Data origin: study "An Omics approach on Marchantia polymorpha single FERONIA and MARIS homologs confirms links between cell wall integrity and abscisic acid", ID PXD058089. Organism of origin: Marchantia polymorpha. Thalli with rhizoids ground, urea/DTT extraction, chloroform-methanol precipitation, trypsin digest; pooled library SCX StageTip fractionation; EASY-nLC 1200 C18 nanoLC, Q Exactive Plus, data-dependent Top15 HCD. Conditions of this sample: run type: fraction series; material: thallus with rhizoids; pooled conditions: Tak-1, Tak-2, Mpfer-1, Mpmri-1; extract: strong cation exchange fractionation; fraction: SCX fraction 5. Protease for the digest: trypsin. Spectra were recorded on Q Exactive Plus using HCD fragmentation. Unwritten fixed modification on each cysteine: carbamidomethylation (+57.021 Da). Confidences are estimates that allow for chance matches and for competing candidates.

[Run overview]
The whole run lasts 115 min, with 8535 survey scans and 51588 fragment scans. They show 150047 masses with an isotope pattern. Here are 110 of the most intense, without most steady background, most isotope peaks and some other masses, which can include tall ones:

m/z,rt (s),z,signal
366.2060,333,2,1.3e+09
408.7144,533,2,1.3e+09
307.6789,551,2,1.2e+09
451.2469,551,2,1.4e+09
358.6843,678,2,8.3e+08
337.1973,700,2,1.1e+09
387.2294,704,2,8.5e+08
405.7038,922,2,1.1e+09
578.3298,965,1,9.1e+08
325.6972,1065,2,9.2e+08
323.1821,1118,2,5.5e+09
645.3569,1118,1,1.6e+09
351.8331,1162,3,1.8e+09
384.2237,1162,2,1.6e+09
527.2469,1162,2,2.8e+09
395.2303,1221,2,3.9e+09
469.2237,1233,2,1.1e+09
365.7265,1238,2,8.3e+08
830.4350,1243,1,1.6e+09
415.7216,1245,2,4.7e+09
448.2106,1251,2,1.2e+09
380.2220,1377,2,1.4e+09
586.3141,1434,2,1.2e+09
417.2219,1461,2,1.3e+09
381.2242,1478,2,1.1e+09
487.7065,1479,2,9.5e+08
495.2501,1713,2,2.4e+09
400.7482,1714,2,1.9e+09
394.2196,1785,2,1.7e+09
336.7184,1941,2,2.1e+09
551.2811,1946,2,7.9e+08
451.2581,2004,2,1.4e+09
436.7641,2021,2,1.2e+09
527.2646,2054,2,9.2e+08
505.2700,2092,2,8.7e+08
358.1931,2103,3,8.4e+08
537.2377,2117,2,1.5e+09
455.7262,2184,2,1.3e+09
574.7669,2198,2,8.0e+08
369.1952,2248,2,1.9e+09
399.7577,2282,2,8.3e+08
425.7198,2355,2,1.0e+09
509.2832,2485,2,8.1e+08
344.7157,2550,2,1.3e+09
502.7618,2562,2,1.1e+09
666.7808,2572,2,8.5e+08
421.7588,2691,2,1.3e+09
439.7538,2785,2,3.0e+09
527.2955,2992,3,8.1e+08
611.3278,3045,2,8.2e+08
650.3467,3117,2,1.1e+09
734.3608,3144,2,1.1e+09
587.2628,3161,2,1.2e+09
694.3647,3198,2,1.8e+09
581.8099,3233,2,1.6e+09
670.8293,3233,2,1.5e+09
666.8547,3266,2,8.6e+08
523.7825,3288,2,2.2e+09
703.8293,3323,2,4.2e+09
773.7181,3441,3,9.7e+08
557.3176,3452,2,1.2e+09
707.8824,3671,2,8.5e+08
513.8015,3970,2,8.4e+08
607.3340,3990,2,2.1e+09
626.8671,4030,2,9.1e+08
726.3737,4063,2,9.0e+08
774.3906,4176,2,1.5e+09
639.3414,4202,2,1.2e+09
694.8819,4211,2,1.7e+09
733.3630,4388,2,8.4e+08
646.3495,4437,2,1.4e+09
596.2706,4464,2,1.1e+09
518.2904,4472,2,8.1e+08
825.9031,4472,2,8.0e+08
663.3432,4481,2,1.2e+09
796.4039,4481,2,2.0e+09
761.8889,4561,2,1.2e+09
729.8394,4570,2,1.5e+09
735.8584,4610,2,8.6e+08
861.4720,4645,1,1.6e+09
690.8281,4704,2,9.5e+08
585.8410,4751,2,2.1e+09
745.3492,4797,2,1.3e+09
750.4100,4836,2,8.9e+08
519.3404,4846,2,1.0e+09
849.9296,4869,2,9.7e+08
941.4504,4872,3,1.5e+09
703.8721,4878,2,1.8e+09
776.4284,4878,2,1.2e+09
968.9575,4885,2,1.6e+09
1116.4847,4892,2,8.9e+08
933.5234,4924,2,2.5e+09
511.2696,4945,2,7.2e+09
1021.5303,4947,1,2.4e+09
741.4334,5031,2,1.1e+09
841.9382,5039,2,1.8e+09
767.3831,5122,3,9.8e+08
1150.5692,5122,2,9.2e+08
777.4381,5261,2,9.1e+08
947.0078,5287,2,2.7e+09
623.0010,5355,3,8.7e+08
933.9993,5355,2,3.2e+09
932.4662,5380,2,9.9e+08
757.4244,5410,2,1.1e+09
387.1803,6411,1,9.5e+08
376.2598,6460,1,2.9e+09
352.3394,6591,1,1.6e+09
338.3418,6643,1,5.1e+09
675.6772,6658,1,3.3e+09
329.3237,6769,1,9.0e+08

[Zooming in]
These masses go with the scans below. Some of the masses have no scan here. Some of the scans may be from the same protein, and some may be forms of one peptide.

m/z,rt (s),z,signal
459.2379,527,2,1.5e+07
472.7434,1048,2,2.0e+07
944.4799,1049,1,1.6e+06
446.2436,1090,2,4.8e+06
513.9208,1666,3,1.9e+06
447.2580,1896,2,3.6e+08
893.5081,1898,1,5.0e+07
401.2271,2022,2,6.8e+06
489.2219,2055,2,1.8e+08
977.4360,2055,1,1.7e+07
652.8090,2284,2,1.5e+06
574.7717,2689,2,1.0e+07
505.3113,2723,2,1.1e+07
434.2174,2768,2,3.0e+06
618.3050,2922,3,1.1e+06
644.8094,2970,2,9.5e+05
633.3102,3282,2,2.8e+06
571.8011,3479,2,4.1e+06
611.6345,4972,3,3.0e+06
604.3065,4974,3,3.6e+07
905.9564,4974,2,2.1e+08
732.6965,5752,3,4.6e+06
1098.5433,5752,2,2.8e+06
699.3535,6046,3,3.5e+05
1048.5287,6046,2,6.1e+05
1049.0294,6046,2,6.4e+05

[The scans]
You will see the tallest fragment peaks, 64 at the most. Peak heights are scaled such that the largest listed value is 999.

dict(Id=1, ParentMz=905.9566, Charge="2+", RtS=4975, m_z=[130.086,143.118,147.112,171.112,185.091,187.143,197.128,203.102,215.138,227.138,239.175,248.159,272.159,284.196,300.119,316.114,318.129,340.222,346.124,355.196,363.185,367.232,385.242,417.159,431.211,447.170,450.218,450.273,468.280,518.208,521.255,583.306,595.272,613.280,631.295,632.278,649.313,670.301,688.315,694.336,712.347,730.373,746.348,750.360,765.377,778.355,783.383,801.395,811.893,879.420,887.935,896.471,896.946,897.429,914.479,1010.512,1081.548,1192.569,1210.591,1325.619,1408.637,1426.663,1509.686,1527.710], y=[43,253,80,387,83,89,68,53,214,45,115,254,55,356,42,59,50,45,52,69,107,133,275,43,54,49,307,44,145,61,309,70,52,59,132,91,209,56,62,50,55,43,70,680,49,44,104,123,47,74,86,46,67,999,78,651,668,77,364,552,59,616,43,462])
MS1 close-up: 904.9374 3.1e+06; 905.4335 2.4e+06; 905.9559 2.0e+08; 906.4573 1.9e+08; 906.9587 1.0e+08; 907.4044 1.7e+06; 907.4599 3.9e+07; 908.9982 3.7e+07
Proposed sequence: GLLTTDEALFTQASDTK
Estimated probability: 99%
Ions assigned: 147.112: y(1); 248.159: y(2); 363.185: y(3); 450.218: y(4); 521.255: y(5); 649.313: y(6); 750.360: y(7); 897.429: y(8); 1010.512: y(9); 1081.548: y(10); 1210.591: y(11); 1325.619: y(12); 1426.663: y(13); 1527.710: y(14); 171.112: b(2); 284.196: b(3); 385.242: b(4); 801.395: b(8); 914.479: b(9); 130.086: y(1)-NH3; 879.420: y(8)-H2O; 1192.569: y(11)-H2O; 811.893: y(15)-H2O^2; 367.232: b(4)-H2O; 468.280: b(5)-H2O; 583.306: b(6)-H2O; 712.347: b(7)-H2O; 783.383: b(8)-H2O; 896.471: b(9)-H2O; 143.118: a(2); 896.946: parent-H2O^2; 185.091: internal TT-H2O; 187.143: internal LT-CO; 197.128: internal LT-H2O; 203.102: internal TT; 215.138: internal LT; 300.119: internal TTD-H2O; 316.114: internal DEA; 318.129: internal TTD; 346.124: internal TDE; 417.159: internal TDEA; 431.211: internal LTTD; 447.170: internal TTDE

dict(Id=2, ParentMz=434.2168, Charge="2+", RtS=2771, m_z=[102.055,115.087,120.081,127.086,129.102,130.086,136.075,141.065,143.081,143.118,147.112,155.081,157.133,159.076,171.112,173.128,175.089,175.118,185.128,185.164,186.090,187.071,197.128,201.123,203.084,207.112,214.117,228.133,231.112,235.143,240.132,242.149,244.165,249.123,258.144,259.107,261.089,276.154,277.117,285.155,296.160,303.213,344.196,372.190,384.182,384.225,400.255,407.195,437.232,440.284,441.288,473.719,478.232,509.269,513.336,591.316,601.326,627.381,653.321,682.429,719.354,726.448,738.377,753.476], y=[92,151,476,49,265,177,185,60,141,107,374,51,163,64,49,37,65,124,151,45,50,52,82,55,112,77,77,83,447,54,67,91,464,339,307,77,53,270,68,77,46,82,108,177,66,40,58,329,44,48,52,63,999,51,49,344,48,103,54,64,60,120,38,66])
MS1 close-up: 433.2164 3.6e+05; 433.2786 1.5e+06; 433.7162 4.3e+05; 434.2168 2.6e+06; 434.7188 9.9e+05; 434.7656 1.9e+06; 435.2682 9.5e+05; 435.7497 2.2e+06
Proposed sequence: EFIAMEK
Estimated probability: 99%
Ions assigned: 147.112: y(1); 276.154: y(2); 407.195: y(3); 478.232: y(4); 591.316: y(5); 296.160: y(5)^2; 738.377: y(6); 277.117: b(2); 129.102: y(1)-H2O; 130.086: y(1)-NH3; 258.144: y(2)-H2O; 259.107: b(2)-H2O; 372.190: b(3)-H2O; 102.055: a(1); 249.123: a(2); 157.133: internal IA-CO; 175.089: internal AM-CO; 185.128: internal IA; 203.084: internal AM; 261.089: internal ME; 120.081: immonium F
Probably co-isolated: AAVNLGVPK (2+, m/z 434.77): 143.081: b(2); 242.149: b(3); 244.165: y(2); 400.255: y(4); 513.336: y(5); 627.381: y(6); 726.448: y(7)

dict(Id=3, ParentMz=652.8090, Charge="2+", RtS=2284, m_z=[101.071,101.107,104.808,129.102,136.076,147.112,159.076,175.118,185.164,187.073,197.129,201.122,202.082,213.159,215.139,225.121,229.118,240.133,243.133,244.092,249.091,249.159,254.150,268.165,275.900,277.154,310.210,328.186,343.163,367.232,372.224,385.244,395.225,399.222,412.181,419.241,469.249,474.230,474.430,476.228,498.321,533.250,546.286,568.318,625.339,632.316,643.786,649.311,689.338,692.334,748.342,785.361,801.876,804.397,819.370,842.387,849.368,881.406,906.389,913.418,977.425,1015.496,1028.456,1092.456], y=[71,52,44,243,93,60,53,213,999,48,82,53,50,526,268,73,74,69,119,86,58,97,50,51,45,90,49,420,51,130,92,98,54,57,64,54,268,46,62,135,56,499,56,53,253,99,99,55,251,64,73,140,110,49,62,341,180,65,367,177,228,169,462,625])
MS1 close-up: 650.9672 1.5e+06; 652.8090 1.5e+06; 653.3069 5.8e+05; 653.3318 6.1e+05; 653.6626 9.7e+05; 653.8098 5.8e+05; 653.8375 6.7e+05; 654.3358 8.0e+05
Proposed sequence: VLDAGCGVGGPM[+15.9949]R
Estimated probability: 99%
Ions assigned: 175.118: y(1); 476.228: y(4); 533.250: y(5); 632.316: y(6); 689.338: y(7); 849.368: y(8); 906.389: y(9); 977.425: y(10); 1092.456: y(11); 213.159: b(2); 328.186: b(3); 399.222: b(4); 469.249: y(5)-CH4SO; 568.318: y(6)-CH4SO; 625.339: y(7)-CH4SO; 842.387: y(9)-CH4SO; 1028.456: y(11)-CH4SO; 185.164: a(2); 159.076: internal DA-CO; 187.073: internal DA; 201.122: internal LD-CO; 229.118: internal LD; 244.092: internal DAG

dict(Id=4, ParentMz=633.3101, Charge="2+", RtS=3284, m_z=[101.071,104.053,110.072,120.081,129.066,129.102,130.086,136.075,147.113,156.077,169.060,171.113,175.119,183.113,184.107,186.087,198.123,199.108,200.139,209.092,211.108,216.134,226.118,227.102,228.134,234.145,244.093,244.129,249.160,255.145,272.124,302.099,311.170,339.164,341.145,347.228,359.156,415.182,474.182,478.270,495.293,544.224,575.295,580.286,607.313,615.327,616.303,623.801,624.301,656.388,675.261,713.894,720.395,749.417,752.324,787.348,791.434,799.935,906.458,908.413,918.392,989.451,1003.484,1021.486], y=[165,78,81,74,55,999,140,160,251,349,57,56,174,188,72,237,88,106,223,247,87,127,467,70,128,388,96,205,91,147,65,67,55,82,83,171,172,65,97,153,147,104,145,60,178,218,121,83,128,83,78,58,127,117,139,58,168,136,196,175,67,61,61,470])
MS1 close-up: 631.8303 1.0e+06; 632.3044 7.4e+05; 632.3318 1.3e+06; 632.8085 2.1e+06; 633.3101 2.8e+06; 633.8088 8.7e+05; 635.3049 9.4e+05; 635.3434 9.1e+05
Proposed sequence: DKDDAIEMLSK at M+1
Estimated probability: 99%
Ions assigned: 147.113: y(1); 234.145: y(2); 347.228: y(3); 478.270: y(4); 607.313: y(5); 720.395: y(6); 791.434: y(7); 906.458: y(8); 1021.486: y(9); 575.295: y(10)^2; 244.129: b(2); 359.156: b(3); 474.182: b(4); 787.348: b(7); 918.392: b(8); 129.102: y(1)-H2O; 130.086: y(1)-NH3; 1003.484: y(9)-H2O; 226.118: b(2)-H2O; 227.102: b(2)-NH3; 341.145: b(3)-H2O; 216.134: a(2); 623.801: parent-H2O^2; 302.099: internal DDA; 415.182: internal DDAI; 104.053: immonium M; 624.301: parent-H2O^2 13C

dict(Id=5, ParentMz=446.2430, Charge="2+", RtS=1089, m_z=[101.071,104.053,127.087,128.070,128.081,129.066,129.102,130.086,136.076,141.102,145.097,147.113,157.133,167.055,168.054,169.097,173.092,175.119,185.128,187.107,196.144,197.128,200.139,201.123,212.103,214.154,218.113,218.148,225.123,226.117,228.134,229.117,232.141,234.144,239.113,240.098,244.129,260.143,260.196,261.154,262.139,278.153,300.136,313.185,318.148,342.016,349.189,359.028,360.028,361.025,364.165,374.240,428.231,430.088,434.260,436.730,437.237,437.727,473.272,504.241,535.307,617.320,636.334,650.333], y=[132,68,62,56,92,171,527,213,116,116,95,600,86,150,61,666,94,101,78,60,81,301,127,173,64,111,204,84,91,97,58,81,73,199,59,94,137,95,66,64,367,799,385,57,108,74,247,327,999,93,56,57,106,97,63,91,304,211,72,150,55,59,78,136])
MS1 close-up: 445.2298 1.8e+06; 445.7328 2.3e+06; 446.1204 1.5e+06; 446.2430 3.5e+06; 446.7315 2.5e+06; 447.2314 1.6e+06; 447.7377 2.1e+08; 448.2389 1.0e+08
Proposed sequence: QLDTTVSK
Estimated probability: 99%
Ions assigned: 147.113: y(1); 234.144: y(2); 434.260: y(4); 535.307: y(5); 650.333: y(6); 129.102: y(1)-H2O; 130.086: y(1)-NH3; 225.123: b(2)-NH3; 101.071: a(1); 214.154: a(2); 437.237: parent-H2O^2; 437.727: parent-NH3^2

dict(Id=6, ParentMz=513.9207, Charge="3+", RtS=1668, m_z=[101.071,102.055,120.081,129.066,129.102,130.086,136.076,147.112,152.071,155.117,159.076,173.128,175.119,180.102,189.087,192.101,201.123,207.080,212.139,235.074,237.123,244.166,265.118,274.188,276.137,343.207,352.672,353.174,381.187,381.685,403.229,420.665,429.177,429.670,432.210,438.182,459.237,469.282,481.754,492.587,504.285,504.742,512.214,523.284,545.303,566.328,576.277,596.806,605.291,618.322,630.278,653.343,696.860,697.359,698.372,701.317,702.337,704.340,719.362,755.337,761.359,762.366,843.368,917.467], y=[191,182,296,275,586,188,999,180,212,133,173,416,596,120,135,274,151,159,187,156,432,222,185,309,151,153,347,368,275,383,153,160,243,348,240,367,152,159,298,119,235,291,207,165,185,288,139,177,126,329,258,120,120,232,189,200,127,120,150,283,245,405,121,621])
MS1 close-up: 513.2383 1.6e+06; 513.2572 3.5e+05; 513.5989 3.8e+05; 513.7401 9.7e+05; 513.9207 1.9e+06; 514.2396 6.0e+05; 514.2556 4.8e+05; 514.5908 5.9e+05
Proposed sequence: M[+15.9949]SLM[+15.9949]KPTTNTEVR
Estimated probability: 99%
Ions assigned: 175.119: y(1); 274.188: y(2); 403.229: y(3); 618.322: y(5); 719.362: y(6); 917.467: y(8); 459.237: y(8)^2; 523.284: y(9)^2; 596.806: y(10)^2; 653.343: y(11)^2; 696.860: y(12)^2; 235.074: b(2); 702.337: b(6)-H2O; 207.080: a(2); 492.587: parent-CH4SO^3; 102.055: immonium E

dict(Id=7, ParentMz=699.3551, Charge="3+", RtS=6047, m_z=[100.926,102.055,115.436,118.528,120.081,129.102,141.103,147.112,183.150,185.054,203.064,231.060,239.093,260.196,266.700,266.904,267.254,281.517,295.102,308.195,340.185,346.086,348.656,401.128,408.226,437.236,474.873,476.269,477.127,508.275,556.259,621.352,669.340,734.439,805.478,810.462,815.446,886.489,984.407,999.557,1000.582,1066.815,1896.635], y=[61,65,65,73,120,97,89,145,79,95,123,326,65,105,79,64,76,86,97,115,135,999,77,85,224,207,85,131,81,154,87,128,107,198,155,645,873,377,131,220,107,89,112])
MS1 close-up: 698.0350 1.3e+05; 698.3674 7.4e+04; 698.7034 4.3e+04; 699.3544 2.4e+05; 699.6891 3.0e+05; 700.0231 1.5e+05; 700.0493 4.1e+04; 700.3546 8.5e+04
Proposed sequence: DDDMPPIEAILAPLESEIK
Estimated probability: 99%
Ions assigned: 147.112: y(1); 260.196: y(2); 476.269: y(4); 815.446: y(7); 408.226: y(7)^2; 886.489: y(8); 999.557: y(9); 810.462: y(15)^2; 231.060: b(2); 346.086: b(3); 477.127: b(4); 129.102: y(1)-H2O; 203.064: a(2); 308.195: internal PPI; 340.185: internal PIE; 437.236: internal PPIE; 508.275: internal PPIEA; 556.259: internal PLESE; 669.340: internal PLESEI; 102.055: immonium E

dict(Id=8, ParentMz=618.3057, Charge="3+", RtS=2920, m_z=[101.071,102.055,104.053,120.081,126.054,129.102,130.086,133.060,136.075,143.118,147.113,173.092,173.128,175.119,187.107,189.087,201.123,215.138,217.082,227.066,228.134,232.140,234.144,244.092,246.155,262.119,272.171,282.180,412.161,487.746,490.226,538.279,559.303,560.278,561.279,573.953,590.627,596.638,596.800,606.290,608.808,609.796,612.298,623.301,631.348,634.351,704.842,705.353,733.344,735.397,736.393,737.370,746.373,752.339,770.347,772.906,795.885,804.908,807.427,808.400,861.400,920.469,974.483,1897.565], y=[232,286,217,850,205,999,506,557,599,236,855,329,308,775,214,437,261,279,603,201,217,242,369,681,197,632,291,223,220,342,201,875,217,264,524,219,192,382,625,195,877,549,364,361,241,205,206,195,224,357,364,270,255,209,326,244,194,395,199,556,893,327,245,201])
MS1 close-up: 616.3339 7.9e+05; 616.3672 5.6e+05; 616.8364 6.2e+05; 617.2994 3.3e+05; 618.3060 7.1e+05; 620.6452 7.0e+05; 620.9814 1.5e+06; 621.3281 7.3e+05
Proposed sequence: DQSLKDKDDAIEM[+15.9949]LSK at M+1
Estimated probability: 90%
Ions assigned: 147.113: y(1); 234.144: y(2); 623.301: y(5); 736.393: y(6); 807.427: y(7); 704.842: y(12)^2; 804.908: y(14)^2; 244.092: b(2); 129.102: y(1)-H2O; 130.086: y(1)-NH3; 772.906: y(14)-CH4SO^2; 227.066: b(2)-NH3; 596.638: parent-CH4SO^3; 612.298: parent-NH3^3; 101.071: immonium Q; 102.055: immonium E; 104.053: immonium M

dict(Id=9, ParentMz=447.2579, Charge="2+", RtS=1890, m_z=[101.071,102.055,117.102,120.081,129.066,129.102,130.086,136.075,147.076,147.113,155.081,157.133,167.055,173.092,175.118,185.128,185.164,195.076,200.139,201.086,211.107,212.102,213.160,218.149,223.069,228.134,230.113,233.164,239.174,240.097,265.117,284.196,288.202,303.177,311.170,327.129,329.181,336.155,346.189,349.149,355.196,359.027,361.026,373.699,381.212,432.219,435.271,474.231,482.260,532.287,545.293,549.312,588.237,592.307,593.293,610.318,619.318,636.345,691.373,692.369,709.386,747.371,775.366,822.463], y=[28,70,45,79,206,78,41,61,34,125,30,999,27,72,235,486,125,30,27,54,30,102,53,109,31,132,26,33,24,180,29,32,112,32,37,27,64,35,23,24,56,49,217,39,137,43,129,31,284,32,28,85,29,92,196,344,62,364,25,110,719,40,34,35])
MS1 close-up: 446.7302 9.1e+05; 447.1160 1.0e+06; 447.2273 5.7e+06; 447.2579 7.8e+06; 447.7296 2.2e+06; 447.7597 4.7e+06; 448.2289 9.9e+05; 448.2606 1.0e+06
Proposed sequence: ALVQTYAK
Estimated probability: 99%
Ions assigned: 147.113: y(1); 218.149: y(2); 381.212: y(3); 482.260: y(4); 610.318: y(5); 709.386: y(6); 355.196: y(6)^2; 822.463: y(7); 185.128: b(2); 284.196: b(3); 129.102: y(1)-H2O; 130.086: y(1)-NH3; 200.139: y(2)-H2O; 592.307: y(5)-H2O; 593.293: y(5)-NH3; 691.373: y(6)-H2O; 346.189: y(6)-H2O^2; 157.133: a(2); 185.164: internal LV-CO; 212.102: internal QT-H2O; 213.160: internal LV; 228.134: internal VQ; 230.113: internal QT; 265.117: internal TY; 311.170: internal VQT-H2O; 329.181: internal VQT; 336.155: internal TYA; 101.071: immonium Q; 136.075: immonium Y

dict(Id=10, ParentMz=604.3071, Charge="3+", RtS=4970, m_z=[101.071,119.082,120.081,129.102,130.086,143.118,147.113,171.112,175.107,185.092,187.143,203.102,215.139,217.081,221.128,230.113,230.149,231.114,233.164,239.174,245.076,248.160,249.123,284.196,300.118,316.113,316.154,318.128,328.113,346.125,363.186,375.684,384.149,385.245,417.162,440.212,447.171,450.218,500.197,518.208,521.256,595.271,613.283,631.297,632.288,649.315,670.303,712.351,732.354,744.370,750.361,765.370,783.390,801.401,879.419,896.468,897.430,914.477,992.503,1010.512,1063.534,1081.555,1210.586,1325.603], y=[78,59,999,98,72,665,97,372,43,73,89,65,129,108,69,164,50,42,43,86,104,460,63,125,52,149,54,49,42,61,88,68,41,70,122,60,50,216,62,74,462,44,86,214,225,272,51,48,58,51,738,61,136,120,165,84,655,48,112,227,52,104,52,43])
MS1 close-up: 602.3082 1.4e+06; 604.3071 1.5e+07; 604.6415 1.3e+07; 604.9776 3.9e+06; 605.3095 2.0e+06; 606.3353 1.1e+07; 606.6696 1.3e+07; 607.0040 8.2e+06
Same neutral mass as scan 1, in a different charge state and at about the same time. The peaks in common include that scan's y(4), y(5), y(6), y(7), y(8), y(9), y(10) and y(11).
Proposed sequence: GLLTTDEALFTQASDTK
Estimated probability: 99%
Ions assigned: 147.113: y(1); 248.160: y(2); 363.186: y(3); 450.218: y(4); 521.256: y(5); 649.315: y(6); 750.361: y(7); 375.684: y(7)^2; 897.430: y(8); 1010.512: y(9); 1081.555: y(10); 1210.586: y(11); 171.112: b(2); 284.196: b(3); 385.245: b(4); 801.401: b(8); 914.477: b(9); 129.102: y(1)-H2O; 130.086: y(1)-NH3; 230.149: y(2)-H2O; 631.297: y(6)-H2O; 632.288: y(6)-NH3; 316.154: y(6)-H2O^2; 732.354: y(7)-H2O; 879.419: y(8)-H2O; 440.212: y(8)-H2O^2; 992.503: y(9)-H2O; 1063.534: y(10)-H2O; 712.351: b(7)-H2O; 783.390: b(8)-H2O; 896.468: b(9)-H2O; 143.118: a(2); 175.107: internal TT-CO; 185.092: internal TT-H2O; 187.143: internal LT-CO; 203.102: internal TT; 215.139: internal LT; 217.081: internal TD; 221.128: internal FT-CO; 230.113: internal TQ; 231.114: internal FT-H2O; 245.076: internal DE; 249.123: internal FT; 300.118: internal TTD-H2O; 316.113: internal DEA; 318.128: internal TTD; 328.113: internal TDE-H2O; 346.125: internal TDE; 417.162: internal TDEA; 447.171: internal TTDE; 101.071: immonium Q; 120.081: immonium F

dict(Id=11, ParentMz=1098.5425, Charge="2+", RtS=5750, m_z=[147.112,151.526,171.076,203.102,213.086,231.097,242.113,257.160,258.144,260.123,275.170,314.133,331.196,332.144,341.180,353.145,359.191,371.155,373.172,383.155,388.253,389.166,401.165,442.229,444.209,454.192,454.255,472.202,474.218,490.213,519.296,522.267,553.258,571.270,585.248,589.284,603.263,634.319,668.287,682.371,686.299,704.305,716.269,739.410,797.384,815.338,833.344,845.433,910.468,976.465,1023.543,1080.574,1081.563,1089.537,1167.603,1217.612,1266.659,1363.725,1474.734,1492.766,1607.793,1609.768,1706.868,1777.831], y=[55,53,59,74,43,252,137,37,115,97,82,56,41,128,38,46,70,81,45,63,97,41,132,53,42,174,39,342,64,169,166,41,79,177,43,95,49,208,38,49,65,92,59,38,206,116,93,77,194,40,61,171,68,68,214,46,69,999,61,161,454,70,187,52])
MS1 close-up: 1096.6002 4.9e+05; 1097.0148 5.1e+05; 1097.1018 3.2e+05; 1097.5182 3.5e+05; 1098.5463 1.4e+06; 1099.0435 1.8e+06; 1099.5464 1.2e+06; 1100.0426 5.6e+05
Proposed sequence: TETSAVDEPVSGLLYDMLQK
Estimated probability: 99%
Ions assigned: 147.112: y(1); 275.170: y(2); 388.253: y(3); 519.296: y(4); 634.319: y(5); 797.384: y(6); 910.468: y(7); 1023.543: y(8); 1080.574: y(9); 1167.603: y(10); 1266.659: y(11); 1363.725: y(12); 682.371: y(12)^2; 1492.766: y(13); 1607.793: y(14); 1706.868: y(15); 231.097: b(2); 332.144: b(3); 490.213: b(5); 589.284: b(6); 704.305: b(7); 833.344: b(8); 257.160: y(2)-H2O; 258.144: y(2)-NH3; 845.433: y(15)-NH3^2; 213.086: b(2)-H2O; 314.133: b(3)-H2O; 401.165: b(4)-H2O; 472.202: b(5)-H2O; 571.270: b(6)-H2O; 686.299: b(7)-H2O; 815.338: b(8)-H2O; 203.102: a(2); 1089.537: parent-H2O^2; 242.113: internal TSA-H2O; 260.123: internal TSA; 341.180: internal PVSG; 359.191: internal TSAV; 373.172: internal SAVD; 389.166: internal ETSA

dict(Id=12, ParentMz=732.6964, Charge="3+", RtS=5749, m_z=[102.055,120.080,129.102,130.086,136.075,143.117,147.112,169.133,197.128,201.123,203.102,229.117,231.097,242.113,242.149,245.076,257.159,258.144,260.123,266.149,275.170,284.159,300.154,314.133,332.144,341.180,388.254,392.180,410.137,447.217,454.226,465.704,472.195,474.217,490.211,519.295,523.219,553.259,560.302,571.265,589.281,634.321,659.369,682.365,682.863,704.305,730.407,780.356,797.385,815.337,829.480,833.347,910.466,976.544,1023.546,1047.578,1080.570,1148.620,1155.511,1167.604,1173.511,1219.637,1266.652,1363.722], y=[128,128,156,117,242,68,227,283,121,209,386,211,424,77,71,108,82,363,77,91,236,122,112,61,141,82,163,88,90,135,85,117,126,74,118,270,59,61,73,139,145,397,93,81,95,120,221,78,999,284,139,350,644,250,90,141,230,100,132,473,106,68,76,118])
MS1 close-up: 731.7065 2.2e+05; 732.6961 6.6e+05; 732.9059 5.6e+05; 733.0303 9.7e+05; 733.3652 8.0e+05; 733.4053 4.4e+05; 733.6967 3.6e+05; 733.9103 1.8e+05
Same neutral mass as scan 11, in a different charge state and at about the same time. The peaks in common include that scan's y(5), y(6), y(7), y(8), y(9), y(10), y(12) and y(12)^2.
Proposed sequence: TETSAVDEPVSGLLYDMLQK
Estimated probability: 99%
Ions assigned: 147.112: y(1); 275.170: y(2); 388.254: y(3); 519.295: y(4); 634.321: y(5); 797.385: y(6); 910.466: y(7); 1023.546: y(8); 1080.570: y(9); 1167.604: y(10); 1363.722: y(12); 682.365: y(12)^2; 231.097: b(2); 332.144: b(3); 490.211: b(5); 589.281: b(6); 704.305: b(7); 833.347: b(8); 1173.511: b(12); 129.102: y(1)-H2O; 130.086: y(1)-NH3; 257.159: y(2)-H2O; 258.144: y(2)-NH3; 780.356: y(6)-NH3; 447.217: y(7)-NH3^2; 314.133: b(3)-H2O; 472.195: b(5)-H2O; 571.265: b(6)-H2O; 815.337: b(8)-H2O; 1155.511: b(12)-H2O; 203.102: a(2); 169.133: internal PV-CO; 197.128: internal PV; 242.113: internal TSA-H2O; 242.149: internal LQ; 245.076: internal DE; 260.123: internal TSA; 266.149: internal PVS-H2O; 284.159: internal PVS; 341.180: internal PVSG; 392.180: internal LYD; 410.137: internal YDM; 523.219: internal LYDM; 102.055: immonium E; 136.075: immonium Y; 682.863: y(12)^2 13C

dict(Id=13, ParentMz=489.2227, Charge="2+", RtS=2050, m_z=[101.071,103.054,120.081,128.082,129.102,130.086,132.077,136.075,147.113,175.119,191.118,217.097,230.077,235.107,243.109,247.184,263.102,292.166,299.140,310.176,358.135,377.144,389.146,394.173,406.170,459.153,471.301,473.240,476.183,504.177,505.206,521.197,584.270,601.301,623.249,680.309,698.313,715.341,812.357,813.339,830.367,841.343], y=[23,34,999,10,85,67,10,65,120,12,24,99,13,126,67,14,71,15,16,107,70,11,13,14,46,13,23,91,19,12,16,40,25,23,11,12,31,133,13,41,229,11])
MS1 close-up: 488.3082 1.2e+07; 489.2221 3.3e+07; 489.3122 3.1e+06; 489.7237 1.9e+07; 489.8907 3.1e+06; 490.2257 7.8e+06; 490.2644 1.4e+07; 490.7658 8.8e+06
Proposed sequence: FDNQYYK
Estimated probability: 99%
Ions assigned: 147.113: y(1); 310.176: y(2); 473.240: y(3); 601.301: y(4); 715.341: y(5); 830.367: y(6); 263.102: b(2); 377.144: b(3); 505.206: b(4); 129.102: y(1)-H2O; 130.086: y(1)-NH3; 292.166: y(2)-H2O; 584.270: y(4)-NH3; 698.313: y(5)-NH3; 812.357: y(6)-H2O; 813.339: y(6)-NH3; 235.107: a(2); 230.077: internal DN; 243.109: internal NQ; 358.135: internal DNQ; 406.170: internal NQY; 521.197: internal DNQY; 101.071: immonium Q; 120.081: immonium F; 136.075: immonium Y

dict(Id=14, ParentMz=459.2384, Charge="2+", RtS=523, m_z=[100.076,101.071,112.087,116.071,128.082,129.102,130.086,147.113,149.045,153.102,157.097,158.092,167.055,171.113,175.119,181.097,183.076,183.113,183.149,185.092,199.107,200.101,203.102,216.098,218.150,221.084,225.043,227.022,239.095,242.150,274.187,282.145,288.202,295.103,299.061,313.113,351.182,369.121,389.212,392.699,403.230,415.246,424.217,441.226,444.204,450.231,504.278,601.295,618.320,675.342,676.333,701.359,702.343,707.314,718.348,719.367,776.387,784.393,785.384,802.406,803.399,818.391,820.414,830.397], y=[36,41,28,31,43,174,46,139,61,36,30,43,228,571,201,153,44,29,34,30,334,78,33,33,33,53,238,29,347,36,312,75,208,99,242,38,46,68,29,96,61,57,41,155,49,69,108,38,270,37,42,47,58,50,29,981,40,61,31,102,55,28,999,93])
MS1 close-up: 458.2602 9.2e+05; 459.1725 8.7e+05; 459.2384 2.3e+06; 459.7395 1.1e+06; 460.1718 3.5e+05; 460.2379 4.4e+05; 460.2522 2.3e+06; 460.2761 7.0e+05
Relative to scan 6, the neutral mass is about 622.28 Da lighter. Recurring here: that scan's y(1), y(2), y(3), y(5) and y(6).
Proposed sequence: PTTNTEVR
Estimated probability: 99%
Ions assigned: 175.119: y(1); 274.187: y(2); 403.230: y(3); 504.278: y(4); 618.320: y(5); 719.367: y(6); 820.414: y(7); 199.107: b(2); 158.092: y(1)-NH3; 601.295: y(5)-NH3; 701.359: y(6)-H2O; 702.343: y(6)-NH3; 351.182: y(6)-H2O^2; 802.406: y(7)-H2O; 181.097: b(2)-H2O; 282.145: b(3)-H2O; 171.113: a(2); 450.231: parent-H2O^2; 185.092: internal TT-H2O; 203.102: internal TT; 216.098: internal TN; 112.087: immonium R-NH3

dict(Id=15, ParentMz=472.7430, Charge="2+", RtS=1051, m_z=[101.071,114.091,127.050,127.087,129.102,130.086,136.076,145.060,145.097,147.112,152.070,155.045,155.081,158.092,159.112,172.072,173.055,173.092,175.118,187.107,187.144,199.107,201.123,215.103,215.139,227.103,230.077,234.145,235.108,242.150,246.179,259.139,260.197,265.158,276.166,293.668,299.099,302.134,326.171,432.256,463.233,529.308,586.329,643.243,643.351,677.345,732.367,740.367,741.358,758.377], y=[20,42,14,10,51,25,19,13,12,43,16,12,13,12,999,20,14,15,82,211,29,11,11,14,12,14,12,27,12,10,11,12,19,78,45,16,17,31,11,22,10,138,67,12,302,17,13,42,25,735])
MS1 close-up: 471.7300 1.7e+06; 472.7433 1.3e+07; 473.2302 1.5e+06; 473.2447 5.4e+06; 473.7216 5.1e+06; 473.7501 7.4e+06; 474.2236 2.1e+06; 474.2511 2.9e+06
Proposed sequence: SVDGGPGVTR
Estimated probability: 99%
Ions assigned: 175.118: y(1); 276.166: y(2); 432.256: y(4); 529.308: y(5); 265.158: y(5)^2; 586.329: y(6); 293.668: y(6)^2; 643.351: y(7); 758.377: y(8); 187.107: b(2); 302.134: b(3); 158.092: y(1)-NH3; 259.139: y(2)-NH3; 740.367: y(8)-H2O; 741.358: y(8)-NH3; 159.112: a(2); 127.087: internal GP-CO; 145.060: internal DG-CO; 155.081: internal GP; 173.055: internal DG; 201.123: internal VT; 215.103: internal VD; 230.077: internal DGG

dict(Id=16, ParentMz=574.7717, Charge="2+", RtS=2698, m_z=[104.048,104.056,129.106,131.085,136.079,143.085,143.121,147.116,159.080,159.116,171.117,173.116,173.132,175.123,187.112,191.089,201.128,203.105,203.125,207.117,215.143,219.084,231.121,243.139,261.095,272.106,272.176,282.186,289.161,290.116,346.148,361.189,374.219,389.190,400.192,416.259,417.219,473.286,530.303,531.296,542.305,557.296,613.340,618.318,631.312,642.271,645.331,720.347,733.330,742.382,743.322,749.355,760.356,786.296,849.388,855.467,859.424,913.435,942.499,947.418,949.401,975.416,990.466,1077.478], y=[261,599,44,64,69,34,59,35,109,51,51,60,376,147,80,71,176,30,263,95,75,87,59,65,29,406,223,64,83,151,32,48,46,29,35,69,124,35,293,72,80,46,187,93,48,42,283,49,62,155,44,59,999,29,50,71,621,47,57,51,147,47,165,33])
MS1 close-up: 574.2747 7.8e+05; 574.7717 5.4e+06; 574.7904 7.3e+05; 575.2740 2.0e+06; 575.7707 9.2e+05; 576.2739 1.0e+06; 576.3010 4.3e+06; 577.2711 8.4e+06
Proposed sequence: ASMVDDLQNR
Estimated probability: 99%
Ions assigned: 289.161: y(2); 417.219: y(3); 530.303: y(4); 645.331: y(5); 760.356: y(6); 859.424: y(7); 990.466: y(8); 290.116: b(3); 400.192: y(3)-NH3; 272.106: b(3)-H2O

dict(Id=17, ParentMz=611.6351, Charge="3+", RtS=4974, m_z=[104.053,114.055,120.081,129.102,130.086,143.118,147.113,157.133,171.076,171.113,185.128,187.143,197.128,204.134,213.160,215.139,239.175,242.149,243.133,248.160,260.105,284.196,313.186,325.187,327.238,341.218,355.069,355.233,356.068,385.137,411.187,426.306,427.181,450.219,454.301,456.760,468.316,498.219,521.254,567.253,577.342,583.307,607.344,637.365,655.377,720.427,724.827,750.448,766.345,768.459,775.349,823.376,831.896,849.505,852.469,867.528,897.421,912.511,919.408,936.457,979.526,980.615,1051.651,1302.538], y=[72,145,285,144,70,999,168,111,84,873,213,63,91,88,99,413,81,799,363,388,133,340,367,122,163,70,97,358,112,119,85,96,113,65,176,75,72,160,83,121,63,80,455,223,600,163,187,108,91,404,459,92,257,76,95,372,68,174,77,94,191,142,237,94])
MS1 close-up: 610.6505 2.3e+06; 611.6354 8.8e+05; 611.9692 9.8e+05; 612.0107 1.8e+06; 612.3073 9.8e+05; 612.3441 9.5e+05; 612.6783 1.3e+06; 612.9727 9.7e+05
Relative to scan 10, the neutral mass is about 21.98 Da heavier. The peaks in common include that scan's b(2), b(3), y(1), y(2), y(4), y(5) and y(8). Shifted by that mass: scan 10's b(8) to 823.376, b(9) to 936.457.
Proposed sequence: GLLTTDEALFTQASDTK with a sodium ion in place of a proton (+21.982 Da) (unlocalised)
Estimated probability: 90%
Ions assigned: 147.113: y(1); 248.160: y(2); 450.219: y(4); 521.254: y(5); 897.421: y(8); 724.827: y(13)^2; 775.349: y(14)^2; 831.896: y(15)^2; 171.113: b(2); 284.196: b(3); 823.376: b(8); 936.457: b(9); 129.102: y(1)-H2O; 130.086: y(1)-NH3; 766.345: y(14)-H2O^2; 583.307: b(6)-H2O; 143.118: a(2); 120.081: immonium F

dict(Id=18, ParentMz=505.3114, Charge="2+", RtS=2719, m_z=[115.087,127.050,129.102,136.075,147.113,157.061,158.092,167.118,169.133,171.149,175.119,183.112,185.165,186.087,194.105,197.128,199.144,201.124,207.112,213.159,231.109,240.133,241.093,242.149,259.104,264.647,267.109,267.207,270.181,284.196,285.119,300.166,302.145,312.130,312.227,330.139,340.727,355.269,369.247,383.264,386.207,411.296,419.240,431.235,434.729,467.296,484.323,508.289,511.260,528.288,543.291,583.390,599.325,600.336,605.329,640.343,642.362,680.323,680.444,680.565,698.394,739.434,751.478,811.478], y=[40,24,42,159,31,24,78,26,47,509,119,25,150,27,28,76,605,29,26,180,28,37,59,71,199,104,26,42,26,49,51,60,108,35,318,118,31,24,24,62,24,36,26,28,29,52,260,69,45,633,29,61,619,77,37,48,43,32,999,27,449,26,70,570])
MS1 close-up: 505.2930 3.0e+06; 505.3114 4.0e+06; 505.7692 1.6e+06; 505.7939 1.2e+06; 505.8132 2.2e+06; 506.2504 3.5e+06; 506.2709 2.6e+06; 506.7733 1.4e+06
Proposed sequence: VVLVAPAANR
Estimated probability: 99%
Ions assigned: 175.119: y(1); 431.235: y(4); 528.288: y(5); 264.647: y(5)^2; 599.325: y(6); 300.166: y(6)^2; 698.394: y(7); 811.478: y(8); 199.144: b(2); 312.227: b(3); 411.296: b(4); 158.092: y(1)-NH3; 511.260: y(5)-NH3; 171.149: a(2); 185.165: internal VL-CO; 186.087: internal AN; 213.159: internal VL; 240.133: internal APA; 284.196: internal LVA; 383.264: internal VLVA

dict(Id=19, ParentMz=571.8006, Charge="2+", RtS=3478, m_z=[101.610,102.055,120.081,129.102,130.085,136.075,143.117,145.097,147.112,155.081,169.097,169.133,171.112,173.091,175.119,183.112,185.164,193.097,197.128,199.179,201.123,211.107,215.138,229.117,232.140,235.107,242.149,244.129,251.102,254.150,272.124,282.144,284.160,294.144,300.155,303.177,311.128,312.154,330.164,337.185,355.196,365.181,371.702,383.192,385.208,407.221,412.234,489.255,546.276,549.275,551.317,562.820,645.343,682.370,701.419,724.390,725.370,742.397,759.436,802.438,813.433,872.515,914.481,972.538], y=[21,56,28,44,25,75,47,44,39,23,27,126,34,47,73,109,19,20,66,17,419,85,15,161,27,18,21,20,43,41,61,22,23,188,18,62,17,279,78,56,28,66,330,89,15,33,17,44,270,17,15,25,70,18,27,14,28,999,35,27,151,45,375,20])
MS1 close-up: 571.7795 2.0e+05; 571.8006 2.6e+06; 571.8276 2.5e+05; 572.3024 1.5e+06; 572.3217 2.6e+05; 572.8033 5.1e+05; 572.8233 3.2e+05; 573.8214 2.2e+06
Proposed sequence: EVTAPVGWAGR
Estimated probability: 99%
Ions assigned: 175.119: y(1); 232.140: y(2); 303.177: y(3); 489.255: y(4); 546.276: y(5); 645.343: y(6); 742.397: y(7); 371.702: y(7)^2; 813.433: y(8); 407.221: y(8)^2; 914.481: y(9); 229.117: b(2); 330.164: b(3); 725.370: y(7)-NH3; 211.107: b(2)-H2O; 312.154: b(3)-H2O; 383.192: b(4)-H2O; 102.055: a(1); 201.123: a(2); 145.097: internal TA-CO; 155.081: internal TA-H2O; 169.097: internal AP; 169.133: internal PV-CO; 173.091: internal TA; 197.128: internal PV; 254.150: internal PVG

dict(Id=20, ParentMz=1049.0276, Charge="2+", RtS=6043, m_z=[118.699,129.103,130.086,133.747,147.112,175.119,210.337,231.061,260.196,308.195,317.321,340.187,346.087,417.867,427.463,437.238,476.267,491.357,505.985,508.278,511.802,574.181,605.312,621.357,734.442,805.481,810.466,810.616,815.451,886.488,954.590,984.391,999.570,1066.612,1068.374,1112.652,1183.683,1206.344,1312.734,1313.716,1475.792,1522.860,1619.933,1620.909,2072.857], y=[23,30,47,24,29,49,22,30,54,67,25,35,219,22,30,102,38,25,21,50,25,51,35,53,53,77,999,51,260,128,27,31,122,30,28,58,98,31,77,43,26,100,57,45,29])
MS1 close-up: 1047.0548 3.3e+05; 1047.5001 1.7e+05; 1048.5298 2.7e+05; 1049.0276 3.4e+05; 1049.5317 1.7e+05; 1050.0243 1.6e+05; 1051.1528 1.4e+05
Proposed sequence: DDDMPPIEAILAPLESEIK at M+1
Estimated probability: 99%
Ions assigned: 147.112: y(1); 260.196: y(2); 476.267: y(4); 605.312: y(5); 815.451: y(7); 886.488: y(8); 999.570: y(9); 1112.652: y(10); 1183.683: y(11); 1312.734: y(12); 1522.860: y(14); 1619.933: y(15); 810.466: y(15)^2; 231.061: b(2); 346.087: b(3); 574.181: b(5); 984.391: b(9); 129.103: y(1)-H2O; 130.086: y(1)-NH3; 308.195: internal PPI; 340.187: internal PIE; 437.238: internal PPIE; 508.278: internal PPIEA; 621.357: internal PPIEAI

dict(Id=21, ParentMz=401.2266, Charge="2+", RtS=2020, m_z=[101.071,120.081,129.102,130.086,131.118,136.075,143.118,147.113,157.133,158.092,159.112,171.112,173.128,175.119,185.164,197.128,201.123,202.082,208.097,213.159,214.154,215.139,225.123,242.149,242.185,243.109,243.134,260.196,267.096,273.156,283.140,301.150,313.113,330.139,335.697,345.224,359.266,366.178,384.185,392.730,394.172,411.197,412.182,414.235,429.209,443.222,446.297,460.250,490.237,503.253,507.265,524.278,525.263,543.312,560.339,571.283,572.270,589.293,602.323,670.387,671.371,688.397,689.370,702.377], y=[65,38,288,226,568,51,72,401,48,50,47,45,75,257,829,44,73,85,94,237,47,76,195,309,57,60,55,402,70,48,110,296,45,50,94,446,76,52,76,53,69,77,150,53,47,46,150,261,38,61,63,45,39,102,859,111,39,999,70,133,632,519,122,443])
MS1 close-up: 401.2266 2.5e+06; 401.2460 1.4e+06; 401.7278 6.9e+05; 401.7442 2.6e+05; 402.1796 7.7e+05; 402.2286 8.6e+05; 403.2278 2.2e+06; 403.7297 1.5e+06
Proposed sequence: VLEDGLR
Estimated probability: 99%
Ions assigned: 175.119: y(1); 345.224: y(3); 460.250: y(4); 589.293: y(5); 702.377: y(6); 213.159: b(2); 158.092: y(1)-NH3; 443.222: y(4)-NH3; 571.283: y(5)-H2O; 572.270: y(5)-NH3; 185.164: a(2)

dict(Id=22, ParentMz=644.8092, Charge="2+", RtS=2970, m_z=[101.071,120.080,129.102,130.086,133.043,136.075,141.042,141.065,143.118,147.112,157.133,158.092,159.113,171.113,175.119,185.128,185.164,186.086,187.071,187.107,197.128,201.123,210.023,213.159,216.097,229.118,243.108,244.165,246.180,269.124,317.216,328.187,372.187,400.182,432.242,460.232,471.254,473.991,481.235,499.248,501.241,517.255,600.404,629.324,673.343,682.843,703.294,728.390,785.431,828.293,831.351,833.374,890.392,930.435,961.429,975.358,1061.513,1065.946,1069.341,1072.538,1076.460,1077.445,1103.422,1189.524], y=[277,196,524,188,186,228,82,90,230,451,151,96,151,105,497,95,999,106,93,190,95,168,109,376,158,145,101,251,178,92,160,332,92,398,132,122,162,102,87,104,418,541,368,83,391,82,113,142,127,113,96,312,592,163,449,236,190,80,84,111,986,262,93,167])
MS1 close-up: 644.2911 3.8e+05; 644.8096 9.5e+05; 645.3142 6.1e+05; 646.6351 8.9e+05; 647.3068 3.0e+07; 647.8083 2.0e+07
Compared with scan 3, the neutral mass is about 16.00 Da lighter. Shared peaks include that scan's b(2), b(3) and y(1). Shifted by that mass: that scan's y(4) to 460.232, y(5) to 517.255, y(7) to 673.343, y(8) to 833.374, y(9) to 890.392.
Proposed sequence: VLDAGCGVGGPMR
Estimated probability: 99%
Ions assigned: 175.119: y(1); 460.232: y(4); 517.255: y(5); 673.343: y(7); 833.374: y(8); 890.392: y(9); 961.429: y(10); 1076.460: y(11); 213.159: b(2); 328.187: b(3); 158.092: y(1)-NH3; 185.164: a(2); 187.071: internal DA; 201.123: internal LD-CO; 229.118: internal LD; 133.043: immonium C(cam)

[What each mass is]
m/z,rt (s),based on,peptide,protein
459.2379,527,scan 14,PTTNTEVR,Peroxidase (A0A176WD29)
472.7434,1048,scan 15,SVDGGPGVTR,Uncharacterized protein (A0A176W2L7)
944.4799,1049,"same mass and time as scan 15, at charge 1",SVDGGPGVTR,Uncharacterized protein (A0A176W2L7)
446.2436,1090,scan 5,QLDTTVSK,Peroxidase (A0A176WD29)
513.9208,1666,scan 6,M[+15.9949]SLM[+15.9949]KPTTNTEVR,Peroxidase (A0A176WD29)
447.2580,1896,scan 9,ALVQTYAK,Peroxidase (A0A176WD29)
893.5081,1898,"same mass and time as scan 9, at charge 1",ALVQTYAK,Peroxidase (A0A176WD29)
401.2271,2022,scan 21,VLEDGLR,Uncharacterized protein (A0A176W2L7)
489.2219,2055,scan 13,FDNQYYK,Peroxidase (A0A176WD29)
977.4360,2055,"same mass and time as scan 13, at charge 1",FDNQYYK,Peroxidase (A0A176WD29)
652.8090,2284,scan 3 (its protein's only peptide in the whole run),VLDAGCGVGGPM[+15.9949]R,Methyltransferase (A0A176VDS3) (rests on one peptide)
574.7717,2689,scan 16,ASMVDDLQNR,Uncharacterized protein (A0A176W2L7)
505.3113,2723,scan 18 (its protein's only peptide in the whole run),VVLVAPAANR,Uncharacterized protein (A0A176W3L1) (rests on one peptide)
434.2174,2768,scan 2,EFIAMEK,Uncharacterized protein (A0A176W2L7)
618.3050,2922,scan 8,DQSLKDKDDAIEM[+15.9949]LSK at M+1,Uncharacterized protein (A0A176W2L7)
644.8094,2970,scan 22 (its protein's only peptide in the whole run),VLDAGCGVGGPMR,Methyltransferase (A0A176VDS3) (rests on one peptide)
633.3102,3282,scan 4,DKDDAIEMLSK at M+1,Uncharacterized protein (A0A176W2L7)
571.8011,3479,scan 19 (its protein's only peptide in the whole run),EVTAPVGWAGR,Thaumatin-like protein (A0A176VY91) (rests on one peptide)
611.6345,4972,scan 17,GLLTTDEALFTQASDTK with a sodium ion in place of a proton (+21.982 Da) (unlocalised),Peroxidase (A0A176WD29)
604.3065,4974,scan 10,GLLTTDEALFTQASDTK,Peroxidase (A0A176WD29)
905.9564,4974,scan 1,GLLTTDEALFTQASDTK,Peroxidase (A0A176WD29)
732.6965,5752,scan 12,TETSAVDEPVSGLLYDMLQK,Uncharacterized protein (A0A176W2L7)
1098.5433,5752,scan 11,TETSAVDEPVSGLLYDMLQK,Uncharacterized protein (A0A176W2L7)
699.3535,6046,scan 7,DDDMPPIEAILAPLESEIK,Uncharacterized protein (A0A176W2L7)
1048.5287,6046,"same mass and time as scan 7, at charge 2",DDDMPPIEAILAPLESEIK,Uncharacterized protein (A0A176W2L7)
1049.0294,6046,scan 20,DDDMPPIEAILAPLESEIK at M+1,Uncharacterized protein (A0A176W2L7)

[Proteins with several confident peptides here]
- Scans 1, 5, 6, 9, 10, 13, 14 and 17: 6 peptides of Peroxidase (AXG93_2956s1350, A0A176WD29). These scans cover residues 251-265, 272-296 and 312-324 of its 348 residues.
- Scans 2, 4, 7, 8, 11, 12, 15, 16, 20 and 21: 8 peptides of Uncharacterized protein (AXG93_59s1240, A0A176W2L7). These scans cover residues 169-187, 228-237, 383-389, 473-482, 520-539, 552-567 and 586-592 of its 652 residues.